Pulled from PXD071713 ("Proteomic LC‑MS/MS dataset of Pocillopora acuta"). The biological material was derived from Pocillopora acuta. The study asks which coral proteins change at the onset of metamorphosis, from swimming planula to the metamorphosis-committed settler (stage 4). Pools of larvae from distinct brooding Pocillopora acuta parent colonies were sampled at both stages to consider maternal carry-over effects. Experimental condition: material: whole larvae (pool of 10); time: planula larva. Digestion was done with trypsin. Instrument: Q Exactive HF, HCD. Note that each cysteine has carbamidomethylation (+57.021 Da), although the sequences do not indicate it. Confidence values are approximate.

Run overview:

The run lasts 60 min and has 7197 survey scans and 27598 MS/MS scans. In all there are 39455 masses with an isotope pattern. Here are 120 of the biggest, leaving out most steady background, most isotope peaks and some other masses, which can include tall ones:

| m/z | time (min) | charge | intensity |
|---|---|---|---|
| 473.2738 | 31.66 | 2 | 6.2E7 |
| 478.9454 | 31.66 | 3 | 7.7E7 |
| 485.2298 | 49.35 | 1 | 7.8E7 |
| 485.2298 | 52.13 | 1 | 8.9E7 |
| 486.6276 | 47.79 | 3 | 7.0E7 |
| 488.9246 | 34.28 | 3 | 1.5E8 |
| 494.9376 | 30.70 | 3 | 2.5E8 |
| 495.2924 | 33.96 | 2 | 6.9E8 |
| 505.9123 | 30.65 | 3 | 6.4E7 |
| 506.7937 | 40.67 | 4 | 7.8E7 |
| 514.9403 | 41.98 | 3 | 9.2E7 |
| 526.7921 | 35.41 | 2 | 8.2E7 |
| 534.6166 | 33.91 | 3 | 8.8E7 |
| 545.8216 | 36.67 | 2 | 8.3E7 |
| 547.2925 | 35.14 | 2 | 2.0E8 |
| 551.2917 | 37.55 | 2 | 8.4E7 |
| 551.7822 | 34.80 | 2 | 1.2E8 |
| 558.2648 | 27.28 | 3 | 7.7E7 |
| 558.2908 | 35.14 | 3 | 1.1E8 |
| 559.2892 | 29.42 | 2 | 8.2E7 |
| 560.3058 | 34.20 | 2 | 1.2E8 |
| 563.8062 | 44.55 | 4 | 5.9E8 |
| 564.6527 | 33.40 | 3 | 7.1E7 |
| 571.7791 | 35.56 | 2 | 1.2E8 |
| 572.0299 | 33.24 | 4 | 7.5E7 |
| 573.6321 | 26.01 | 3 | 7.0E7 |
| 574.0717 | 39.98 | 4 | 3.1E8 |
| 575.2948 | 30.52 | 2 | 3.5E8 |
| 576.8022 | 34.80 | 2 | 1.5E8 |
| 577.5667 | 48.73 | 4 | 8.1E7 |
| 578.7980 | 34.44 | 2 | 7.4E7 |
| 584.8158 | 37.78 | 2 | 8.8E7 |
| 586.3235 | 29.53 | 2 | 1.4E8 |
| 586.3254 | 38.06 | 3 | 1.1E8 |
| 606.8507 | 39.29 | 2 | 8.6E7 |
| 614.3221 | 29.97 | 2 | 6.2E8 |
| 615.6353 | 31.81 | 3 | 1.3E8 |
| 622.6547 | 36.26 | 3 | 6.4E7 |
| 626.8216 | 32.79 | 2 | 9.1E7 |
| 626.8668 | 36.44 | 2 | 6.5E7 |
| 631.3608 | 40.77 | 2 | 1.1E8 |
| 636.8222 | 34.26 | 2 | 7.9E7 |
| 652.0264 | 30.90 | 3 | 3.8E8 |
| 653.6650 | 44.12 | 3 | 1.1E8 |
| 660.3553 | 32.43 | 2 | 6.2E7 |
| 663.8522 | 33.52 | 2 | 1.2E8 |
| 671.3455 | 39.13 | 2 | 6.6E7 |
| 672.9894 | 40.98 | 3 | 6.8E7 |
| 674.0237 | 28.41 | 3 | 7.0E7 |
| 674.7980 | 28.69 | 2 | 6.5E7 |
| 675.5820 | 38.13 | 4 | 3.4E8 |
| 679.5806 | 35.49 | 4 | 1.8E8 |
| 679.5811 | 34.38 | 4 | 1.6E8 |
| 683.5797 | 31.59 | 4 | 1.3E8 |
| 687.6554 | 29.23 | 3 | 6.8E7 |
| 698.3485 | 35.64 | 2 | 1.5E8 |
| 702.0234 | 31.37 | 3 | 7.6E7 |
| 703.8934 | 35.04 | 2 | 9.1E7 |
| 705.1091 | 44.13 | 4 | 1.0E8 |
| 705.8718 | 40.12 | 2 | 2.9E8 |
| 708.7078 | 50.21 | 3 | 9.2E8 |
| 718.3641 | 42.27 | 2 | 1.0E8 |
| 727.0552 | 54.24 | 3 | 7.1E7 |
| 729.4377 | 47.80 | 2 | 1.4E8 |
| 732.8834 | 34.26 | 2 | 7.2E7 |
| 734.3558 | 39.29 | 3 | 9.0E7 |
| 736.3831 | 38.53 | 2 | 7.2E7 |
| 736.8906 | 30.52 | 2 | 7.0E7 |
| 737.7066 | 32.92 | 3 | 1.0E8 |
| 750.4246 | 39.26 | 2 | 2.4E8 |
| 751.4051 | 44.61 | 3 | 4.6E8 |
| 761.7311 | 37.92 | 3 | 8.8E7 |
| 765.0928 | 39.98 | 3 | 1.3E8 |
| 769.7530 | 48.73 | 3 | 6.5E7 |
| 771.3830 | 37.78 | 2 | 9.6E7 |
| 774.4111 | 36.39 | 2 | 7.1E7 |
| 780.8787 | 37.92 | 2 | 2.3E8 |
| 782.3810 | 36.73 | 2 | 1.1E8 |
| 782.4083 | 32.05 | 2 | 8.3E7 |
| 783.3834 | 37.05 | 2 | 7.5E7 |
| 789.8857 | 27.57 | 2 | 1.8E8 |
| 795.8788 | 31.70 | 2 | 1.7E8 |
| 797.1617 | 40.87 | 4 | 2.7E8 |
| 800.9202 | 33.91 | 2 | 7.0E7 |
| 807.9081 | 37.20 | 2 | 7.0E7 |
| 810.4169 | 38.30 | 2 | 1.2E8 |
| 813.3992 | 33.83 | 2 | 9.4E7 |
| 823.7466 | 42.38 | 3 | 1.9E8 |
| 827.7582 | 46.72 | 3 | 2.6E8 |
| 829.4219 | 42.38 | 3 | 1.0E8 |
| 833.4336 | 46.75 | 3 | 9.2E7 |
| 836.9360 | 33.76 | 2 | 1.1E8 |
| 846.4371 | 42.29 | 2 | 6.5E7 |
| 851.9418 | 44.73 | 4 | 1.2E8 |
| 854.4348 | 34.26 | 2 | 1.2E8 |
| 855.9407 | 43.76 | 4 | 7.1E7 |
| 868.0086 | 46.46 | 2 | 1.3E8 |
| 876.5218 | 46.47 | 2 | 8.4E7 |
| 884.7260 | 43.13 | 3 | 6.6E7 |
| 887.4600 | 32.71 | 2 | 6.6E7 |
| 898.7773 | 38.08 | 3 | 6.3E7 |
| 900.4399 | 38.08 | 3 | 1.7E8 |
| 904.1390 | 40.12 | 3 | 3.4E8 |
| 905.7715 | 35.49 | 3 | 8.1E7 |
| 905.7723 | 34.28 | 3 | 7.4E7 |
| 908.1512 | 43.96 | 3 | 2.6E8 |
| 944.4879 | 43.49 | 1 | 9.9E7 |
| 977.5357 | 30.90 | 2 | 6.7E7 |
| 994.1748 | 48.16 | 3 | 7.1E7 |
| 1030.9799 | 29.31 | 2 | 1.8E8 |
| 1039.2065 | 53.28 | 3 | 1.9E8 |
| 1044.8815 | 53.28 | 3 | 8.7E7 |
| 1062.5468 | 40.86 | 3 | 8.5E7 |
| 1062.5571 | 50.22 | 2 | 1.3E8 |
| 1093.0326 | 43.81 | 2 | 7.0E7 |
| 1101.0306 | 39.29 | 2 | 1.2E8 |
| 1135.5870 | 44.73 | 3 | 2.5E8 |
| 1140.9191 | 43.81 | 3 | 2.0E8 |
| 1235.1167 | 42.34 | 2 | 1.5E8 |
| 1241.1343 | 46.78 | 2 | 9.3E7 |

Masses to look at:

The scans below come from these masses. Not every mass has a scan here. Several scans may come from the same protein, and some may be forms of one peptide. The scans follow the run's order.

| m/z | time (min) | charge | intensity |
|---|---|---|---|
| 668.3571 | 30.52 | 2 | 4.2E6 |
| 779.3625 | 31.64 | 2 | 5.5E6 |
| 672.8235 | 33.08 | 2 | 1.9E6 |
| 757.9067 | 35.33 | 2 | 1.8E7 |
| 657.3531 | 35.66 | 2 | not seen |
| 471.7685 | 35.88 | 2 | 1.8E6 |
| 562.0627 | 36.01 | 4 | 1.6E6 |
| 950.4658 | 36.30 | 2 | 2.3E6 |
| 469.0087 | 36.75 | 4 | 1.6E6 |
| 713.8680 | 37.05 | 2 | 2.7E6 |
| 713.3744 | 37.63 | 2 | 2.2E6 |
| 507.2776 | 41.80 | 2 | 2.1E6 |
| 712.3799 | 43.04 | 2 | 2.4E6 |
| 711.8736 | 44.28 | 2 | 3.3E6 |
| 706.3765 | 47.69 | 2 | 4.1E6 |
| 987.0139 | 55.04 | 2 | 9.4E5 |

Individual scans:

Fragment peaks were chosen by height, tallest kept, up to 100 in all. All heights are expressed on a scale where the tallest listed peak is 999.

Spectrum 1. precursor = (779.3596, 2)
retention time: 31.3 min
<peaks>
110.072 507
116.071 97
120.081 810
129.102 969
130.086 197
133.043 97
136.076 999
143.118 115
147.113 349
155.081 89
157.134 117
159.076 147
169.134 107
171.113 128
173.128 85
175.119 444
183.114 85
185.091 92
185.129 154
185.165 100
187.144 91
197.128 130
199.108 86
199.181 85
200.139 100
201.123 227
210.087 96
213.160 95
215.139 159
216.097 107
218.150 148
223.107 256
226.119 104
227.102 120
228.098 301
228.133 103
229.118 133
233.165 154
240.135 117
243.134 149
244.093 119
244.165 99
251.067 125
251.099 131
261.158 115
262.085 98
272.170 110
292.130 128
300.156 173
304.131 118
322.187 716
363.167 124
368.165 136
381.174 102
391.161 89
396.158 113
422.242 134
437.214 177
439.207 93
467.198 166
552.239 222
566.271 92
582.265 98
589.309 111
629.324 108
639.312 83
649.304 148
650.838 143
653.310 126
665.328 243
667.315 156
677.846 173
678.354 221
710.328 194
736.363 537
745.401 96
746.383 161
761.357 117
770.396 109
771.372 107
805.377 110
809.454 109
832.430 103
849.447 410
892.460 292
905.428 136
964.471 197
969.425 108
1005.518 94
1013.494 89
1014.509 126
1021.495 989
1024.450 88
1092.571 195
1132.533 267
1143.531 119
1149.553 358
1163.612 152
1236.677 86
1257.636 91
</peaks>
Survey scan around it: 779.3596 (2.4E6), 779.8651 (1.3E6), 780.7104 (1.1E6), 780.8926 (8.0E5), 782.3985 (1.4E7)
Assignments:
136.08	Imm-Y
1021.50	y9
120.08	Imm-F
322.19	y2
736.36	y6
175.12	y1
849.45	y7
1149.55	y10
228.10	b3-H2O
1132.53	y10-NH3
665.33	y5
552.24	y4
964.47	y8
437.21	y3
300.16	int(DIA)
159.08	b2
566.27	y10-H2O 2+
391.16	b4-H2O
Possible sequences:
- GTSYQGDIAIDDFR (firm, 99%)
Protein: MAM domain-containing protein (pdam_00005078, A0A3M6T6D4, Pocillopora damicornis)

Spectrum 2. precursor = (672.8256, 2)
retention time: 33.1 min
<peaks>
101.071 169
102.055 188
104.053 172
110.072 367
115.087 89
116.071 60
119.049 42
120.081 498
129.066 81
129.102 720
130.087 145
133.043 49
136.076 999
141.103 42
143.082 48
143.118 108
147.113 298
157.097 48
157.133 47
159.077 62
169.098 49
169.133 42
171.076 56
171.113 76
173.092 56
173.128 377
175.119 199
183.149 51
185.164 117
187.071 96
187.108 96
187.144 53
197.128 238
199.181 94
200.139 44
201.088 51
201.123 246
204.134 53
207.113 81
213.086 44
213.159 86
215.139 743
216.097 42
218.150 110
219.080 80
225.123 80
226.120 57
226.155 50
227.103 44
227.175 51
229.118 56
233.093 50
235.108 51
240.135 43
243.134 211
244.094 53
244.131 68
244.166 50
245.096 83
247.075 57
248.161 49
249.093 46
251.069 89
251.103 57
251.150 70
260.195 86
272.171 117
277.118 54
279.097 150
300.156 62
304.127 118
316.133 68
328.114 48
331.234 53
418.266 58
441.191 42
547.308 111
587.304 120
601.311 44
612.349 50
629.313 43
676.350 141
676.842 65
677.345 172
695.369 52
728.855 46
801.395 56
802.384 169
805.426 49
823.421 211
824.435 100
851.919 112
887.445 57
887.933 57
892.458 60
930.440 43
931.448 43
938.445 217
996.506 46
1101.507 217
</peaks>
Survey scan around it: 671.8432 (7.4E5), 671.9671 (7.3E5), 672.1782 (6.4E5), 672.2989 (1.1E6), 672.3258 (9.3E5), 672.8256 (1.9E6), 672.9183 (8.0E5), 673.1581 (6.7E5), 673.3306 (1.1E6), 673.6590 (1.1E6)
Assignments:
136.08	Imm-Y
215.14	a2
129.10	y1-H2O
120.08	Imm-F
147.11	y1
201.12	y2-NH3
1101.51	y9
938.45	y8
823.42	y7
243.13	b2
102.06	a1
130.09	y1-NH3
676.35	y6
547.31	y5
218.15	y2
225.12	b2-H2O
418.27	y4
331.23	y3
200.14	y2-H2O
Possible sequences:
- EIYDFEESLAK at M+1 (firm, 99%)
Protein: Endothelin-converting enzyme 1 (pdam_00010993, A0A3M6U4E4, Pocillopora damicornis)

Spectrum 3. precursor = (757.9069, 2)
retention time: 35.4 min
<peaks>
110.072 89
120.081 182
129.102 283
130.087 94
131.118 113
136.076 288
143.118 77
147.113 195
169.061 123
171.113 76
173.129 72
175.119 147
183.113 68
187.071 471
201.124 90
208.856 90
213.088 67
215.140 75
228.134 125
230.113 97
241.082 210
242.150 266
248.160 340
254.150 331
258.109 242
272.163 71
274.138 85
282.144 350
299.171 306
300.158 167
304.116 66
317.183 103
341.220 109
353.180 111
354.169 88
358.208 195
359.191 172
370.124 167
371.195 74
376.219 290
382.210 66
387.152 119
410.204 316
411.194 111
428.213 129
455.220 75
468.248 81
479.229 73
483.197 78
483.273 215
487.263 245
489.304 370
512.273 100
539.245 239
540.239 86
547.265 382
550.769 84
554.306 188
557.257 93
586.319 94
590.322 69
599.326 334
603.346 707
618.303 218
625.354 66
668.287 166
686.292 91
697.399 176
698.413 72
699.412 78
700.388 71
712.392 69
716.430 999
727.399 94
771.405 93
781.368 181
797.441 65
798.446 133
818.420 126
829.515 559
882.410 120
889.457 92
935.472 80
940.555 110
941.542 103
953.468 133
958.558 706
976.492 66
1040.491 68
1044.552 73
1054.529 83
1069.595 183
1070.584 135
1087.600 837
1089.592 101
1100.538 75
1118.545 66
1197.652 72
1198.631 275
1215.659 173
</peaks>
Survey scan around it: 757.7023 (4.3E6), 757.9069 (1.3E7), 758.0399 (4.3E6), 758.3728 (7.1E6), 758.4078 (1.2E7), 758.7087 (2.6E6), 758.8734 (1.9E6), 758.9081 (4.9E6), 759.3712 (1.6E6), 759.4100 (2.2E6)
Assignments:
716.43	y6
1087.60	y9
958.56	y8
410.20	b4-H2O
299.17	int(LAN)
129.10	y1-H2O
539.25	b5-H2O
147.11	y1
1069.60	y9-H2O
1070.58	y9-NH3
428.21	b4
940.56	y8-H2O
941.54	y8-NH3
130.09	y1-NH3
557.26	b5
699.41	y6-NH3
455.22	b8-H2O 2+
215.14	a2
698.41	y6-H2O
Possible sequences:
- ELANEKNQISQIK (speculative, 30%)
- anything else (fair, 70%)
Protein: Protein kinase domain-containing protein (pdam_00023436, A0A3M6TIP3, Pocillopora damicornis), if the peptide is right

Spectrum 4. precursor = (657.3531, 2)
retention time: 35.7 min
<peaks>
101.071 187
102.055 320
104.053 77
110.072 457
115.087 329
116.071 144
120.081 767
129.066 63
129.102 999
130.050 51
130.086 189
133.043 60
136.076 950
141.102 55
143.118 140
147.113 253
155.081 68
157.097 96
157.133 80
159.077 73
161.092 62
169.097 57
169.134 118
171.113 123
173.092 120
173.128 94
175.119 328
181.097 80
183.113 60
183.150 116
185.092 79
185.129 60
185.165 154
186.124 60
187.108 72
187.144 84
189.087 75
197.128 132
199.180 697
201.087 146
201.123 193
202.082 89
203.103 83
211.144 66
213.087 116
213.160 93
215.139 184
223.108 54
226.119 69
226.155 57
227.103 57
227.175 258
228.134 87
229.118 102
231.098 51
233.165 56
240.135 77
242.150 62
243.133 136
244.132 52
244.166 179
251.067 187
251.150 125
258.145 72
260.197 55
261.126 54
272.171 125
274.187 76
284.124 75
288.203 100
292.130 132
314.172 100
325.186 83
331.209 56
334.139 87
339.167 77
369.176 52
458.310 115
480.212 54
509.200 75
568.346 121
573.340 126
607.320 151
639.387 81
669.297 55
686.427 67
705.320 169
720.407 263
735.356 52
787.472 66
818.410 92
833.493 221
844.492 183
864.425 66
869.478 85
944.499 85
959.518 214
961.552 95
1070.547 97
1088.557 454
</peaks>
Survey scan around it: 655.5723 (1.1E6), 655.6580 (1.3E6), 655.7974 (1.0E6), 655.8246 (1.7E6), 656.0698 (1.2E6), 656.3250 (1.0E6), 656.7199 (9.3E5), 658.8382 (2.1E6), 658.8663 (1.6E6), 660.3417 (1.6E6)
Assignments:
136.08	Imm-Y
120.08	Imm-F
175.12	y1
102.06	Imm-E
720.41	y6
833.49	y7
101.07	Imm-Q
607.32	y5
961.55	y8
334.14	b3-H2O
274.19	y2
189.09	b2
161.09	a2
331.21	y3
480.21	b4
Possible sequences:
- TSYQIIFEGVR at M+1 (good, 95%)
Protein: MAM domain-containing protein (pdam_00005078, A0A3M6T6D4, Pocillopora damicornis)

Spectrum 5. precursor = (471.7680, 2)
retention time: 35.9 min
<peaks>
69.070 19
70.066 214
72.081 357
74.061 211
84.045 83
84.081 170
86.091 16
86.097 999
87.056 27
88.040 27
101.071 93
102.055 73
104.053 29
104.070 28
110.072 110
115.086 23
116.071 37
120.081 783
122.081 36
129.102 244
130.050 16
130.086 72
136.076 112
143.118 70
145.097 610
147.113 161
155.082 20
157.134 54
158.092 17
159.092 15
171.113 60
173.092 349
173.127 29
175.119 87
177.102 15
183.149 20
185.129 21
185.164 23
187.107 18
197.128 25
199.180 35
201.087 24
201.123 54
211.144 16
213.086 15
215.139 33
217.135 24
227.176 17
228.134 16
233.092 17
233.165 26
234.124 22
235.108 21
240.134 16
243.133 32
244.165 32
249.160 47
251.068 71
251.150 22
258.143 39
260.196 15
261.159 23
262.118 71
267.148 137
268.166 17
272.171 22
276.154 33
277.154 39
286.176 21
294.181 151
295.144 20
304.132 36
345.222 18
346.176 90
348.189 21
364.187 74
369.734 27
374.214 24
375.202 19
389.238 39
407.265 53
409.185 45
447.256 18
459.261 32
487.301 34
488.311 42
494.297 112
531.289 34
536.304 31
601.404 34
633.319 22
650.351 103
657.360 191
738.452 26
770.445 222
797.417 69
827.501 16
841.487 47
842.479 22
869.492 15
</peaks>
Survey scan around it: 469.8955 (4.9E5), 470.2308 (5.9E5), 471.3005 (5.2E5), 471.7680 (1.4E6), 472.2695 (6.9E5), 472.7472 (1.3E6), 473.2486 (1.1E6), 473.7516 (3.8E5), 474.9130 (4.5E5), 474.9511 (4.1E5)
Assignments:
86.10	Imm-L/I
120.08	Imm-F
145.10	a2
173.09	b2
129.10	y1-H2O
770.45	y6
74.06	a1
657.36	y5
84.08	Imm-K-NH3
147.11	y1
294.18	y2
136.08	Imm-Y
494.30	y4
346.18	int(LYS-H2O)
364.19	int(LYS)
130.09	y1-NH3
201.12	int(SL)
157.13	int(AL-CO)
407.27	y3
841.49	y7
277.15	y2-NH3
173.13	int(SL-CO)
233.17	int(LF-CO)
261.16	int(LF)
348.19	int(ALY)
185.13	int(AL)
286.18	b3
155.08	b2-H2O
268.17	b3-H2O
Possible sequences:
- TALYSLFK (firm, 99%)
Protein: Endothelin-converting enzyme 1 (pdam_00010993, A0A3M6U4E4, Pocillopora damicornis)

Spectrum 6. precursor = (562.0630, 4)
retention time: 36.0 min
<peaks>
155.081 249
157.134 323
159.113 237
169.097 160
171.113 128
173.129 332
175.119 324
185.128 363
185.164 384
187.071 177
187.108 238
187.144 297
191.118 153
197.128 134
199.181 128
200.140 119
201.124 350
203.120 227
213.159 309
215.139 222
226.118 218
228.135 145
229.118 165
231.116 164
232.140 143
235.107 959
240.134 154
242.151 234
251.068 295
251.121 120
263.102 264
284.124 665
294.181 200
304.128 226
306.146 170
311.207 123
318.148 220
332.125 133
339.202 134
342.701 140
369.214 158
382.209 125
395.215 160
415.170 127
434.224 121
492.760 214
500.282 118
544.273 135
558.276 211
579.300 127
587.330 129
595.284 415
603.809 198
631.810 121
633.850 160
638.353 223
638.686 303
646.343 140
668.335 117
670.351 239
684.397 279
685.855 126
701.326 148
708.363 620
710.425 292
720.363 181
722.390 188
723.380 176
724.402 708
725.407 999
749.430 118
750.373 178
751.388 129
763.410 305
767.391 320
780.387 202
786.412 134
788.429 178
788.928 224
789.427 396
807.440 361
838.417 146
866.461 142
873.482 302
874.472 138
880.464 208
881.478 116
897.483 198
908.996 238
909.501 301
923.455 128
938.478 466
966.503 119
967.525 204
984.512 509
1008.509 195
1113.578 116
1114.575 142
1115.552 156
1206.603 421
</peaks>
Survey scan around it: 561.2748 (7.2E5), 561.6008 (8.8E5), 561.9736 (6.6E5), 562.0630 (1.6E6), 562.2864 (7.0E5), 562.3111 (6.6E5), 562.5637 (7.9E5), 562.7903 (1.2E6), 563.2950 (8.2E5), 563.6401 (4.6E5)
Assignments:
1206.60	y9
789.43	y12 2+ 13C2
185.13	b2
157.13	a2
638.69	y16 3+
873.48	y14 2+
909.50	y15 2+ 13C
684.40	y5
909.00	y15 2+
788.93	y12 2+ 13C
603.81	y9 2+
788.43	y12 2+
723.38	y11-NH3 2+
342.70	y5 2+
500.28	b5
Possible sequences:
- IAFPAGILQKPFYDHRFPK (good, 90%)
Protein: Endothelin-converting enzyme 1 (pdam_00010993, A0A3M6U4E4, Pocillopora damicornis)
Apparently also in the isolation window: DFSAFM[Oxidation]AGGIHVEGTK, charge 3, m/z 561.60; its peaks: b2 263.10, y4 434.22, y6 670.35, y9 897.48, y11 1115.55

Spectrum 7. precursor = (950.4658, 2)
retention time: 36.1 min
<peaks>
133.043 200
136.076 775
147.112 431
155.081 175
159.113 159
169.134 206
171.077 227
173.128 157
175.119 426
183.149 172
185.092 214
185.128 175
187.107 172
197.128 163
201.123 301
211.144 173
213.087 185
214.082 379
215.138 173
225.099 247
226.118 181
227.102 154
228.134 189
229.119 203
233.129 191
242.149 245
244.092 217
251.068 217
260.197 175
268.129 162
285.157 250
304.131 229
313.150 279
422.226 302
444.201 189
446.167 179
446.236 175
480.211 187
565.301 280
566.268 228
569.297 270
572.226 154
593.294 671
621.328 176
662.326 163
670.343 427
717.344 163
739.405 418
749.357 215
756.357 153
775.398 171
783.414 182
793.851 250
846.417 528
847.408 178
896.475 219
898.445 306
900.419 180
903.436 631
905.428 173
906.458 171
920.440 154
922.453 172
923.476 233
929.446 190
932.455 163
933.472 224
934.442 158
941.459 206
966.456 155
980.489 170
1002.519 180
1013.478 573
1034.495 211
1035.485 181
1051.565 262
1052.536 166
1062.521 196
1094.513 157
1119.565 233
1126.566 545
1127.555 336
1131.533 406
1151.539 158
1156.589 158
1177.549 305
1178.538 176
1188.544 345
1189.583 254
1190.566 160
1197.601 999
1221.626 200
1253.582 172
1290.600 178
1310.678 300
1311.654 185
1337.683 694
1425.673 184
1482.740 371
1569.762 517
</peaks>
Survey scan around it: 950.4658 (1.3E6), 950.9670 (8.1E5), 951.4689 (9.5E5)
Assignments:
1197.60	y11
1013.48	y9
1126.57	y10
1569.76	y15
147.11	y1
670.34	y6
214.08	b3-H2O
1482.74	y14
898.45	y8
422.23	y4
1310.68	y12
313.15	b4-H2O
569.30	y5
941.46	precursor-H2O 2+
783.41	y7
572.23	b7-H2O
756.36	b9-H2O
Possible sequences:
- GSSVSGDIAIDDITFSTSK (firm, 99%)
Protein: MAM domain-containing protein (pdam_00005078, A0A3M6T6D4, Pocillopora damicornis)

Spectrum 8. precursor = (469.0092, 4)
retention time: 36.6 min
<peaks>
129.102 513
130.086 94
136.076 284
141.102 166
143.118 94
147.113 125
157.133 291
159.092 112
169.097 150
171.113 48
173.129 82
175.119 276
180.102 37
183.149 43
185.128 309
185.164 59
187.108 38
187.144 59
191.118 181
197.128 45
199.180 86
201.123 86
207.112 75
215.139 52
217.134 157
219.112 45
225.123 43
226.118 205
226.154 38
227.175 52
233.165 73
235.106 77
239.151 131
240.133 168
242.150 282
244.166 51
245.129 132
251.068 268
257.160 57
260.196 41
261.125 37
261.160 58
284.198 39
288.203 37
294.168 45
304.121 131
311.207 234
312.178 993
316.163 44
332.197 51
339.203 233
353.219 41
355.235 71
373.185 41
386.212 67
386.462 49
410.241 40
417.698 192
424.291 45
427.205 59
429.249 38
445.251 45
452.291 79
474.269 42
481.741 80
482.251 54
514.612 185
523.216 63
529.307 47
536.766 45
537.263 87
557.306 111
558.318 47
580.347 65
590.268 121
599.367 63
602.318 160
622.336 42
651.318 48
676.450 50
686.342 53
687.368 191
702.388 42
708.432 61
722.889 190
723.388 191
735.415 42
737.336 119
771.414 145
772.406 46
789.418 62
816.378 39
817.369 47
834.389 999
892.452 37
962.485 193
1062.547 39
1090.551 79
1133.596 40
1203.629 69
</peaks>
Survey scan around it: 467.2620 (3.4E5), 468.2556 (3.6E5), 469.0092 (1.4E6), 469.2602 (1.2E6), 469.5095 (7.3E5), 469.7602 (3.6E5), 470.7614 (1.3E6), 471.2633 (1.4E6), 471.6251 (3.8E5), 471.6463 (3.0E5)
Against scan 6, this peptide measures about 372.22 Da lighter. Recurring here: scan 6's b2. Shifted by that mass, divided by the ion's charge: that scan's y5 to 312.18 (y2 here), y9 to 834.39 (y6 here), y9 2+ to 417.70 (y6 2+ here), y12 2+ to 602.32 (y9 2+ here), y14 2+ to 687.37 (y11 2+ here).
Assignments:
834.39	y6
312.18	y2
185.13	b2
157.13	a2
136.08	Imm-Y
242.15	int(LQ)
175.12	y1
339.20	int(PAGI)
226.12	int(PAG)
962.49	y7
417.70	y6 2+
687.37	y11 2+
723.39	y12 2+ 13C
722.89	y12 2+
514.61	y13 3+
191.12	int(AF-CO)
141.10	int(PA-CO)
602.32	y9 2+
217.13	int(FP-CO)
169.10	int(PA)
771.41	y13 2+
245.13	int(FP)
590.27	y4
737.34	y5
557.31	b6
143.12	int(GI-CO)
537.26	y8-NH3 2+
199.18	int(IL-CO)
481.74	y7 2+
1090.55	y8
355.24	int(ILQ)
1203.63	y9
386.21	y13 4+
580.35	int(PAGILQ)
523.22	int(PFYD)
427.21	y3
257.16	int(QK)
227.18	int(IL)
332.20	b3
386.46	y13 4+ 13C
171.11	int(GI)
817.37	y6-NH3
294.17	y2-H2O
536.77	y8-H2O 2+
219.11	int(AF)
316.16	int(AFP)
373.19	int(FPAG)
816.38	y6-H2O
284.20	int(GIL)
226.15	int(KP)
429.25	b4
Possible sequences:
- IAFPAGILQKPFYDHR (firm, 99%)
Protein: Endothelin-converting enzyme 1 (pdam_00010993, A0A3M6U4E4, Pocillopora damicornis)

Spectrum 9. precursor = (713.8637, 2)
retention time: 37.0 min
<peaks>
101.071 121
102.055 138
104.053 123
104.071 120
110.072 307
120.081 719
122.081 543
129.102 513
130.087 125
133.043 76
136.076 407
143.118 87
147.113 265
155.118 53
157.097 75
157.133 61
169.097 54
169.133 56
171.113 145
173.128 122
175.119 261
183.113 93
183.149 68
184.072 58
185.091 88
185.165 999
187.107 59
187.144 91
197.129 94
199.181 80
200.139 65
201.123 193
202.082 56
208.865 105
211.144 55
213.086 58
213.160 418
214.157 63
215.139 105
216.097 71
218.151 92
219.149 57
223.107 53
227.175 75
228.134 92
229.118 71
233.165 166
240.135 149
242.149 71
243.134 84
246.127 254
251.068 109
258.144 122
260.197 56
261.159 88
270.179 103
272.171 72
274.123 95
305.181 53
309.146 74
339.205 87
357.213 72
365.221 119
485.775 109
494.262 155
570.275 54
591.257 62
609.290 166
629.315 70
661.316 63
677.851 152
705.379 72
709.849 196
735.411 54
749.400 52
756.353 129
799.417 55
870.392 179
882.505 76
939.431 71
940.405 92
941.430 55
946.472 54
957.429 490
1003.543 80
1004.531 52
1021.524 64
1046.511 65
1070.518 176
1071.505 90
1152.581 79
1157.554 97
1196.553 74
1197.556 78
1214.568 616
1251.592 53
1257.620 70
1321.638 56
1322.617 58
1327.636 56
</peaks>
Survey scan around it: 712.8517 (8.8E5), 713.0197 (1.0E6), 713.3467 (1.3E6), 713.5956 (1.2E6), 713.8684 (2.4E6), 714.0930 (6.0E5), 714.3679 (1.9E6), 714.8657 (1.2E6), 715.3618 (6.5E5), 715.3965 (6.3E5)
Assignments:
185.17	a2
120.08	Imm-F
1214.57	y11
129.10	y1-H2O
957.43	y8
213.16	b2
147.11	y1
201.12	y2-NH3
870.39	y7
1070.52	y9
609.29	y5
494.26	y4
240.14	int(LGS-H2O)
171.11	int(LG)
102.06	Imm-E
756.35	y6
130.09	y1-NH3
258.14	int(LGS)
365.22	y3
270.18	b3
1157.55	y10
940.41	y8-NH3
218.15	y2
143.12	int(LG-CO)
339.21	b4-H2O
1197.56	y11-NH3
1196.55	y11-H2O
357.21	b4
939.43	y8-H2O
200.14	y2-H2O
184.07	int(SN-H2O)
1327.64	y12
202.08	int(SN)
570.28	y10-H2O 2+
Possible sequences:
- VLGSLSNFDEFAK (fair, 65%)
- VIGSLSNFDEFAK (speculative, 30%)
Protein: Endothelin-converting enzyme 1 (pdam_00010993, A0A3M6U4E4, Pocillopora damicornis)

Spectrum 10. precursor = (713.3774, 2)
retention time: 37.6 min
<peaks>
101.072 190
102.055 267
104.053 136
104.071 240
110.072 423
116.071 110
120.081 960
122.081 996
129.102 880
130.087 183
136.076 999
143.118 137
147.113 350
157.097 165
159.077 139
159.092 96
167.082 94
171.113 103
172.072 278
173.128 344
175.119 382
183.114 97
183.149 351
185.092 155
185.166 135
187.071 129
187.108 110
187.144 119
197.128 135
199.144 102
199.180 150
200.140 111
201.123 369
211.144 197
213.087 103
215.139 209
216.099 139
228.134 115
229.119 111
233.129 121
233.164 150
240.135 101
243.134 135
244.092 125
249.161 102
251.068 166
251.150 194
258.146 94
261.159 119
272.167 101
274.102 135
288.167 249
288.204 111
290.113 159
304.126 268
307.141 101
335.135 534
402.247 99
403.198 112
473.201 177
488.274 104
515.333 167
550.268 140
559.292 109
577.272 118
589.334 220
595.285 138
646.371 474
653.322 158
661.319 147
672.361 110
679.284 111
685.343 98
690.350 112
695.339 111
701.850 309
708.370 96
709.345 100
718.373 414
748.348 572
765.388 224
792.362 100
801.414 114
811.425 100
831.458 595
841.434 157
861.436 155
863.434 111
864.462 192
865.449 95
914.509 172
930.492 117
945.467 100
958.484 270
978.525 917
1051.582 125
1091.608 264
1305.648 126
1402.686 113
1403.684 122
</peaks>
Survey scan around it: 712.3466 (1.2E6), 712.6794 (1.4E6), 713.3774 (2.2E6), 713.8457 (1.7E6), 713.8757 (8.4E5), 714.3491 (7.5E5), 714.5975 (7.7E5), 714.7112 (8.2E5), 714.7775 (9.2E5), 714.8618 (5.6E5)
Assignments:
136.08	Imm-Y
120.08	Imm-F
978.53	y8
831.46	y7
335.14	b3
718.37	y6
175.12	y1
172.07	b2
102.06	Imm-E
1091.61	y9
288.17	y2
589.33	y5
595.29	b5
577.27	b5-H2O
307.14	a3
708.37	b6
Possible sequences:
- GNYLFIETSLP[Oxidation]R (fair, 75%)
- anything else (speculative, 25%)
Protein: MAM domain-containing protein (pdam_00005078, A0A3M6T6D4, Pocillopora damicornis), if the peptide is right

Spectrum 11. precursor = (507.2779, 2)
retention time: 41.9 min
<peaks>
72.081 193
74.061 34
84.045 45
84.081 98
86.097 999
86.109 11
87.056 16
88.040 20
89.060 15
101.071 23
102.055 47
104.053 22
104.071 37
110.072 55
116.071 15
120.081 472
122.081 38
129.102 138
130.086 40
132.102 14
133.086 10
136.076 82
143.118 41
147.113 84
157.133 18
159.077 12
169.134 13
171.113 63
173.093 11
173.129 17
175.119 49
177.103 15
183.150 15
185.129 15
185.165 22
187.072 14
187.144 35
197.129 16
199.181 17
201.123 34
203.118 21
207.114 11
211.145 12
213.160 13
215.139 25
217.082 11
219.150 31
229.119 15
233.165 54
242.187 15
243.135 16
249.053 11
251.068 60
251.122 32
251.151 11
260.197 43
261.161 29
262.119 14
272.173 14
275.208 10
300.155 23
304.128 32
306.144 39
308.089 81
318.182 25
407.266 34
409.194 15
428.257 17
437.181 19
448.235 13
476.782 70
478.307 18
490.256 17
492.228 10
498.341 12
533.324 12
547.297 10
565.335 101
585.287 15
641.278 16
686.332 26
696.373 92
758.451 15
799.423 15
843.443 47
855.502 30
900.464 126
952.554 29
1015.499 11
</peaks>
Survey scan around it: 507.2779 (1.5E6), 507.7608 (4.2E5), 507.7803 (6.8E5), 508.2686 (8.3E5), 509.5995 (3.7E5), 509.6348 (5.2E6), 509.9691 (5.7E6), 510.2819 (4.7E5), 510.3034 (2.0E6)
Assignments:
86.10	Imm-L/I
120.08	Imm-F
129.10	y1-H2O
900.46	y8
565.34	y5
84.08	Imm-K-NH3
696.37	y6
147.11	y1
171.11	b2
233.17	int(FI-CO)
843.44	y7
260.20	y2
143.12	a2
130.09	y1-NH3
306.14	int(SAF)
407.27	y3
261.16	int(FI)
318.18	b3
104.05	Imm-M
478.31	y4
242.19	y2-H2O
159.08	int(SA)
Possible sequences:
- LGFMSAFIK (firm, 99%)
Protein: Dihydrolipoyllysine-residue succinyltransferase component of 2-oxoglutarate dehydrogenase complex, mitochondrial (pdam_00016008, A0A3M6UUK9, Pocillopora damicornis)

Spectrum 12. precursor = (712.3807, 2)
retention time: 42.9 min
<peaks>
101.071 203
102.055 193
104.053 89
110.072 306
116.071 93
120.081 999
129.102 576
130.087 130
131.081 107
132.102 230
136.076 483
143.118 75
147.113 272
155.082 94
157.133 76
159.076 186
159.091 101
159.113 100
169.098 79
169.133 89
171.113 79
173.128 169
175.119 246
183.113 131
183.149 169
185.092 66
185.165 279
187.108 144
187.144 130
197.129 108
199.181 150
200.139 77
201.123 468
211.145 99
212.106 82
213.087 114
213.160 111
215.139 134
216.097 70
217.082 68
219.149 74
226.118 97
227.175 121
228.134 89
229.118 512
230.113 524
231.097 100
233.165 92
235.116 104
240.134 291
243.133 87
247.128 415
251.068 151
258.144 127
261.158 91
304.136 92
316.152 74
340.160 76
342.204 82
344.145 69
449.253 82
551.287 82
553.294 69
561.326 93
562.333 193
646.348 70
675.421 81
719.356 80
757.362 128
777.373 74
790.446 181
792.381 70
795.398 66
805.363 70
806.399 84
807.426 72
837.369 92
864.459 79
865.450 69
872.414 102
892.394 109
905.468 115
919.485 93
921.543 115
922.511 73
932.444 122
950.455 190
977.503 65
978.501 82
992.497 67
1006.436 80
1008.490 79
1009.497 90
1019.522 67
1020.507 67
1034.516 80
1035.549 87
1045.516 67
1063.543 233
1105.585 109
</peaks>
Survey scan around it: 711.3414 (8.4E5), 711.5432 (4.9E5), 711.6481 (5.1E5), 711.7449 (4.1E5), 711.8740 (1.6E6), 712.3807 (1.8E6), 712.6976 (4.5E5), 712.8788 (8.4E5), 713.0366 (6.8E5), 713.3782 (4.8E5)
Assignments:
229.12	y2-H2O
247.13	y2
110.07	Imm-H
240.13	b3-H2O
1063.54	b10
132.10	y1
102.06	Imm-E
562.33	int(PHTLL)
950.46	b9
159.08	b2
258.14	b3
932.44	b9-H2O
921.54	y8
131.08	a2
837.37	b8
1035.55	a10
342.20	y3-H2O
675.42	int(PHTLLL)
316.15	int(SVE)
344.15	int(VED)
1045.52	b10-H2O
Possible sequences:
- ASVEDPHTLLLDL at M+1 (firm, 99%)
Protein: Dihydrolipoyllysine-residue succinyltransferase component of 2-oxoglutarate dehydrogenase complex, mitochondrial (pdam_00016008, A0A3M6UUK9, Pocillopora damicornis)

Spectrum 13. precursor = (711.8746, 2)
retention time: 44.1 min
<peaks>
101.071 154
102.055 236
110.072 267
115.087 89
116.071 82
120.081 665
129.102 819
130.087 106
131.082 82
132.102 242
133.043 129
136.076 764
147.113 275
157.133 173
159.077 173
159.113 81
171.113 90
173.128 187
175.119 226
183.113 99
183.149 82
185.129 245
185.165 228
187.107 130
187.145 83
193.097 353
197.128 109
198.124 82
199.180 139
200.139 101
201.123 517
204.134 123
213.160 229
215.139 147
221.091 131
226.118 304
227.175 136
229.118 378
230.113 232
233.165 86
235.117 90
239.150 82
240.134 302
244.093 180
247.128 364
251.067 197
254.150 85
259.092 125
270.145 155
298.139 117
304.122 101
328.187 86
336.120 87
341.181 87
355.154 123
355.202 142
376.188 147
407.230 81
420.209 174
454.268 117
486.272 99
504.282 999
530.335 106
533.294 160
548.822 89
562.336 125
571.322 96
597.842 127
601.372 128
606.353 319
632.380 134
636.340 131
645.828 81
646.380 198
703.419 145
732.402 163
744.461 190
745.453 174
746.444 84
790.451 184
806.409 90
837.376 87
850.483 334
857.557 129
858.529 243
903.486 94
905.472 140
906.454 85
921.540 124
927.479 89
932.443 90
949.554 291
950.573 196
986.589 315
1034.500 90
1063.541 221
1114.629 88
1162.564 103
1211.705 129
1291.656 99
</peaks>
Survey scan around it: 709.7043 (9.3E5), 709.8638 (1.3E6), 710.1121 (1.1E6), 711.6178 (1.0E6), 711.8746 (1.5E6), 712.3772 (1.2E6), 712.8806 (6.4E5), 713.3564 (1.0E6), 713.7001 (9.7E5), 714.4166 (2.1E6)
Assignments:
229.12	y2-H2O
247.13	y2
240.13	b3-H2O
110.07	Imm-H
132.10	y1
102.06	Imm-E
1063.54	b10
159.08	b2
921.54	y8
1291.66	b12
932.44	b9-H2O
837.38	b8
131.08	a2
Possible sequences:
- ASVEDPHTLLLDL (fair, 80%)
- anything else (speculative, 20%)
Protein: Dihydrolipoyllysine-residue succinyltransferase component of 2-oxoglutarate dehydrogenase complex, mitochondrial (pdam_00016008, A0A3M6UUK9, Pocillopora damicornis), if the peptide is right

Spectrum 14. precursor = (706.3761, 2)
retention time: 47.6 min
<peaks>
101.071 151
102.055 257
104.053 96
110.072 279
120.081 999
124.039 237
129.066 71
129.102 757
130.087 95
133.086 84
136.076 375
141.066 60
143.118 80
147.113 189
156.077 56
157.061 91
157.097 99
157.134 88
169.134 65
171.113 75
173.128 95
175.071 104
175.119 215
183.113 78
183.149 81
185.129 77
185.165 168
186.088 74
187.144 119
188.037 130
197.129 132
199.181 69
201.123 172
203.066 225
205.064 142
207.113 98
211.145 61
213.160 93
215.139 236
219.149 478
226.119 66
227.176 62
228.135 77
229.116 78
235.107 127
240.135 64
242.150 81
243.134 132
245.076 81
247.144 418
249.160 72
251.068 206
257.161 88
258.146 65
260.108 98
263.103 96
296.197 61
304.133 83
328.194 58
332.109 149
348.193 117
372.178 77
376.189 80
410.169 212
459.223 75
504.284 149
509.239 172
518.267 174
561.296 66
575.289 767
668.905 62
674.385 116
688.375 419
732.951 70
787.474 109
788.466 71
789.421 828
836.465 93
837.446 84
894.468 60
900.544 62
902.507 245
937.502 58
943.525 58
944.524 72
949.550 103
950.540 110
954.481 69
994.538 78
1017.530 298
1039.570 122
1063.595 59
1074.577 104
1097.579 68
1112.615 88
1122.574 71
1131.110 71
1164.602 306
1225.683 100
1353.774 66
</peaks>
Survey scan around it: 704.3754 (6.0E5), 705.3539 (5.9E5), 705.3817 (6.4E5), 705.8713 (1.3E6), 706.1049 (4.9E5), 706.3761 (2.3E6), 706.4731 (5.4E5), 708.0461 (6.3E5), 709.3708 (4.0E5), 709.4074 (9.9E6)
Assignments: no ion series assigned
Possible sequences: no reliable match

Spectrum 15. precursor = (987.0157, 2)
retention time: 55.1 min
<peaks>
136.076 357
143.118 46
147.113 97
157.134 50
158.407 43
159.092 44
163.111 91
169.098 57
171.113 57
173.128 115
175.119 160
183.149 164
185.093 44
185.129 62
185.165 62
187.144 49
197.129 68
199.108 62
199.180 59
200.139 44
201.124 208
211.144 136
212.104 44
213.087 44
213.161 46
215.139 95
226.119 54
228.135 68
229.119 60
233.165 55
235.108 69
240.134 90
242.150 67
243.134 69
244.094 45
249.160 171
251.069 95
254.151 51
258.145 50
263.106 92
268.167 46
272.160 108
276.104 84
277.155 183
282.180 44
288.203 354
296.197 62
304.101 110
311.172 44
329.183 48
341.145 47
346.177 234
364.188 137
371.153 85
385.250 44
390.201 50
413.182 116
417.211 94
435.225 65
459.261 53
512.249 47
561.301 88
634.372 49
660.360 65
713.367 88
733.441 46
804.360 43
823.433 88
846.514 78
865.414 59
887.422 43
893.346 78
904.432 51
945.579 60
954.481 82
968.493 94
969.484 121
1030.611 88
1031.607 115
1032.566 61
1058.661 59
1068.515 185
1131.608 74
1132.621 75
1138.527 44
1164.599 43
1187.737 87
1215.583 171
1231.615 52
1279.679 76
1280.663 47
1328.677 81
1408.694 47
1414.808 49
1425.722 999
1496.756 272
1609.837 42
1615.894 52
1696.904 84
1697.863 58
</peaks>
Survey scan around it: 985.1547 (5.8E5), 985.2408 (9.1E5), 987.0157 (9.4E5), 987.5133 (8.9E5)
Assignments:
1425.72	y12
136.08	Imm-Y
288.20	y2
1496.76	y13
346.18	b3-H2O
201.12	int(LS)
1068.52	y9
277.16	b2
249.16	a2
1215.58	y10
183.15	int(PL-CO)
175.12	y1
364.19	b3
211.14	int(PL)
173.13	int(LS-CO)
272.16	int(SIA)
240.13	int(VSA-H2O)
823.43	y7
561.30	y5
713.37	y12 2+
954.48	y8
1328.68	y11
185.13	int(IA)
229.12	int(DL)
169.10	int(AP)
459.26	b4-H2O
254.15	int(SIA-H2O)
258.15	int(VSA)
157.13	int(IA-CO)
1408.69	y12-NH3
282.18	int(IAP)
1609.84	y14
Possible sequences:
- YLSIAPLFNMYVSADLR (firm, 99%)
Protein: Endothelin-converting enzyme 1 (pdam_00010993, A0A3M6U4E4, Pocillopora damicornis)

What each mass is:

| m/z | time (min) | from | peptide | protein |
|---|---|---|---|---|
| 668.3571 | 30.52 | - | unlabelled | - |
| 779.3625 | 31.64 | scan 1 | GTSYQGDIAIDDFR | MAM domain-containing protein (A0A3M6T6D4) |
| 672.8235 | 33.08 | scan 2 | EIYDFEESLAK at M+1 | Endothelin-converting enzyme 1 (A0A3M6U4E4) |
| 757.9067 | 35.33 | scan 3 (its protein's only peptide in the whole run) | ELANEKNQISQIK (only a guess) | Protein kinase domain-containing protein (A0A3M6TIP3), if the peptide is right (rests on one peptide) |
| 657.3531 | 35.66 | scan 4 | TSYQIIFEGVR at M+1 | MAM domain-containing protein (A0A3M6T6D4) |
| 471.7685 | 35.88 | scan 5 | TALYSLFK | Endothelin-converting enzyme 1 (A0A3M6U4E4) |
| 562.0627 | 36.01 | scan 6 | IAFPAGILQKPFYDHRFPK | Endothelin-converting enzyme 1 (A0A3M6U4E4) |
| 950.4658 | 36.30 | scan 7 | GSSVSGDIAIDDITFSTSK | MAM domain-containing protein (A0A3M6T6D4) |
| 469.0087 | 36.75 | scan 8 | IAFPAGILQKPFYDHR | Endothelin-converting enzyme 1 (A0A3M6U4E4) |
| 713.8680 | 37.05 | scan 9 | VLGSLSNFDEFAK (I or L uncertain) | Endothelin-converting enzyme 1 (A0A3M6U4E4) |
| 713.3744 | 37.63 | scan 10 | GNYLFIETSLP[Oxidation]R (uncertain) | MAM domain-containing protein (A0A3M6T6D4), if the peptide is right |
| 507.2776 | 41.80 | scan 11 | LGFMSAFIK | Dihydrolipoyllysine-residue succinyltransferase component of 2-oxoglutarate dehydrogenase complex, mitochondrial (A0A3M6UUK9) |
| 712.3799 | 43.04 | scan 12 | ASVEDPHTLLLDL at M+1 | Dihydrolipoyllysine-residue succinyltransferase component of 2-oxoglutarate dehydrogenase complex, mitochondrial (A0A3M6UUK9) |
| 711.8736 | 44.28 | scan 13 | ASVEDPHTLLLDL (uncertain) | Dihydrolipoyllysine-residue succinyltransferase component of 2-oxoglutarate dehydrogenase complex, mitochondrial (A0A3M6UUK9), if the peptide is right |
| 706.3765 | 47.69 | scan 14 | unlabelled | - |
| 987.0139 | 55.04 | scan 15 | YLSIAPLFNMYVSADLR | Endothelin-converting enzyme 1 (A0A3M6U4E4) |

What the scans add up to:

- Scans 1, 4 and 7: 3 peptides of MAM domain-containing protein (pdam_00005078, A0A3M6T6D4, Pocillopora damicornis). These scans cover residues 641-654, 3914-3932 and 4420-4430 of its 9298 residues. Scan 10 may belong here too.
- Scans 2, 5, 6, 8, 9 and 15: 6 peptides of Endothelin-converting enzyme 1 (pdam_00010993, A0A3M6U4E4, Pocillopora damicornis). These scans cover residues 551-567, 626-636, 892-899, 954-972 and 1118-1130 of its 1149 residues.
- Scans 11 and 12: 2 peptides of Dihydrolipoyllysine-residue succinyltransferase component of 2-oxoglutarate dehydrogenase complex, mitochondrial (pdam_00016008, A0A3M6UUK9, Pocillopora damicornis). These scans cover residues 299-307 and 460-472 of its 472 residues. Scan 13 may belong here too.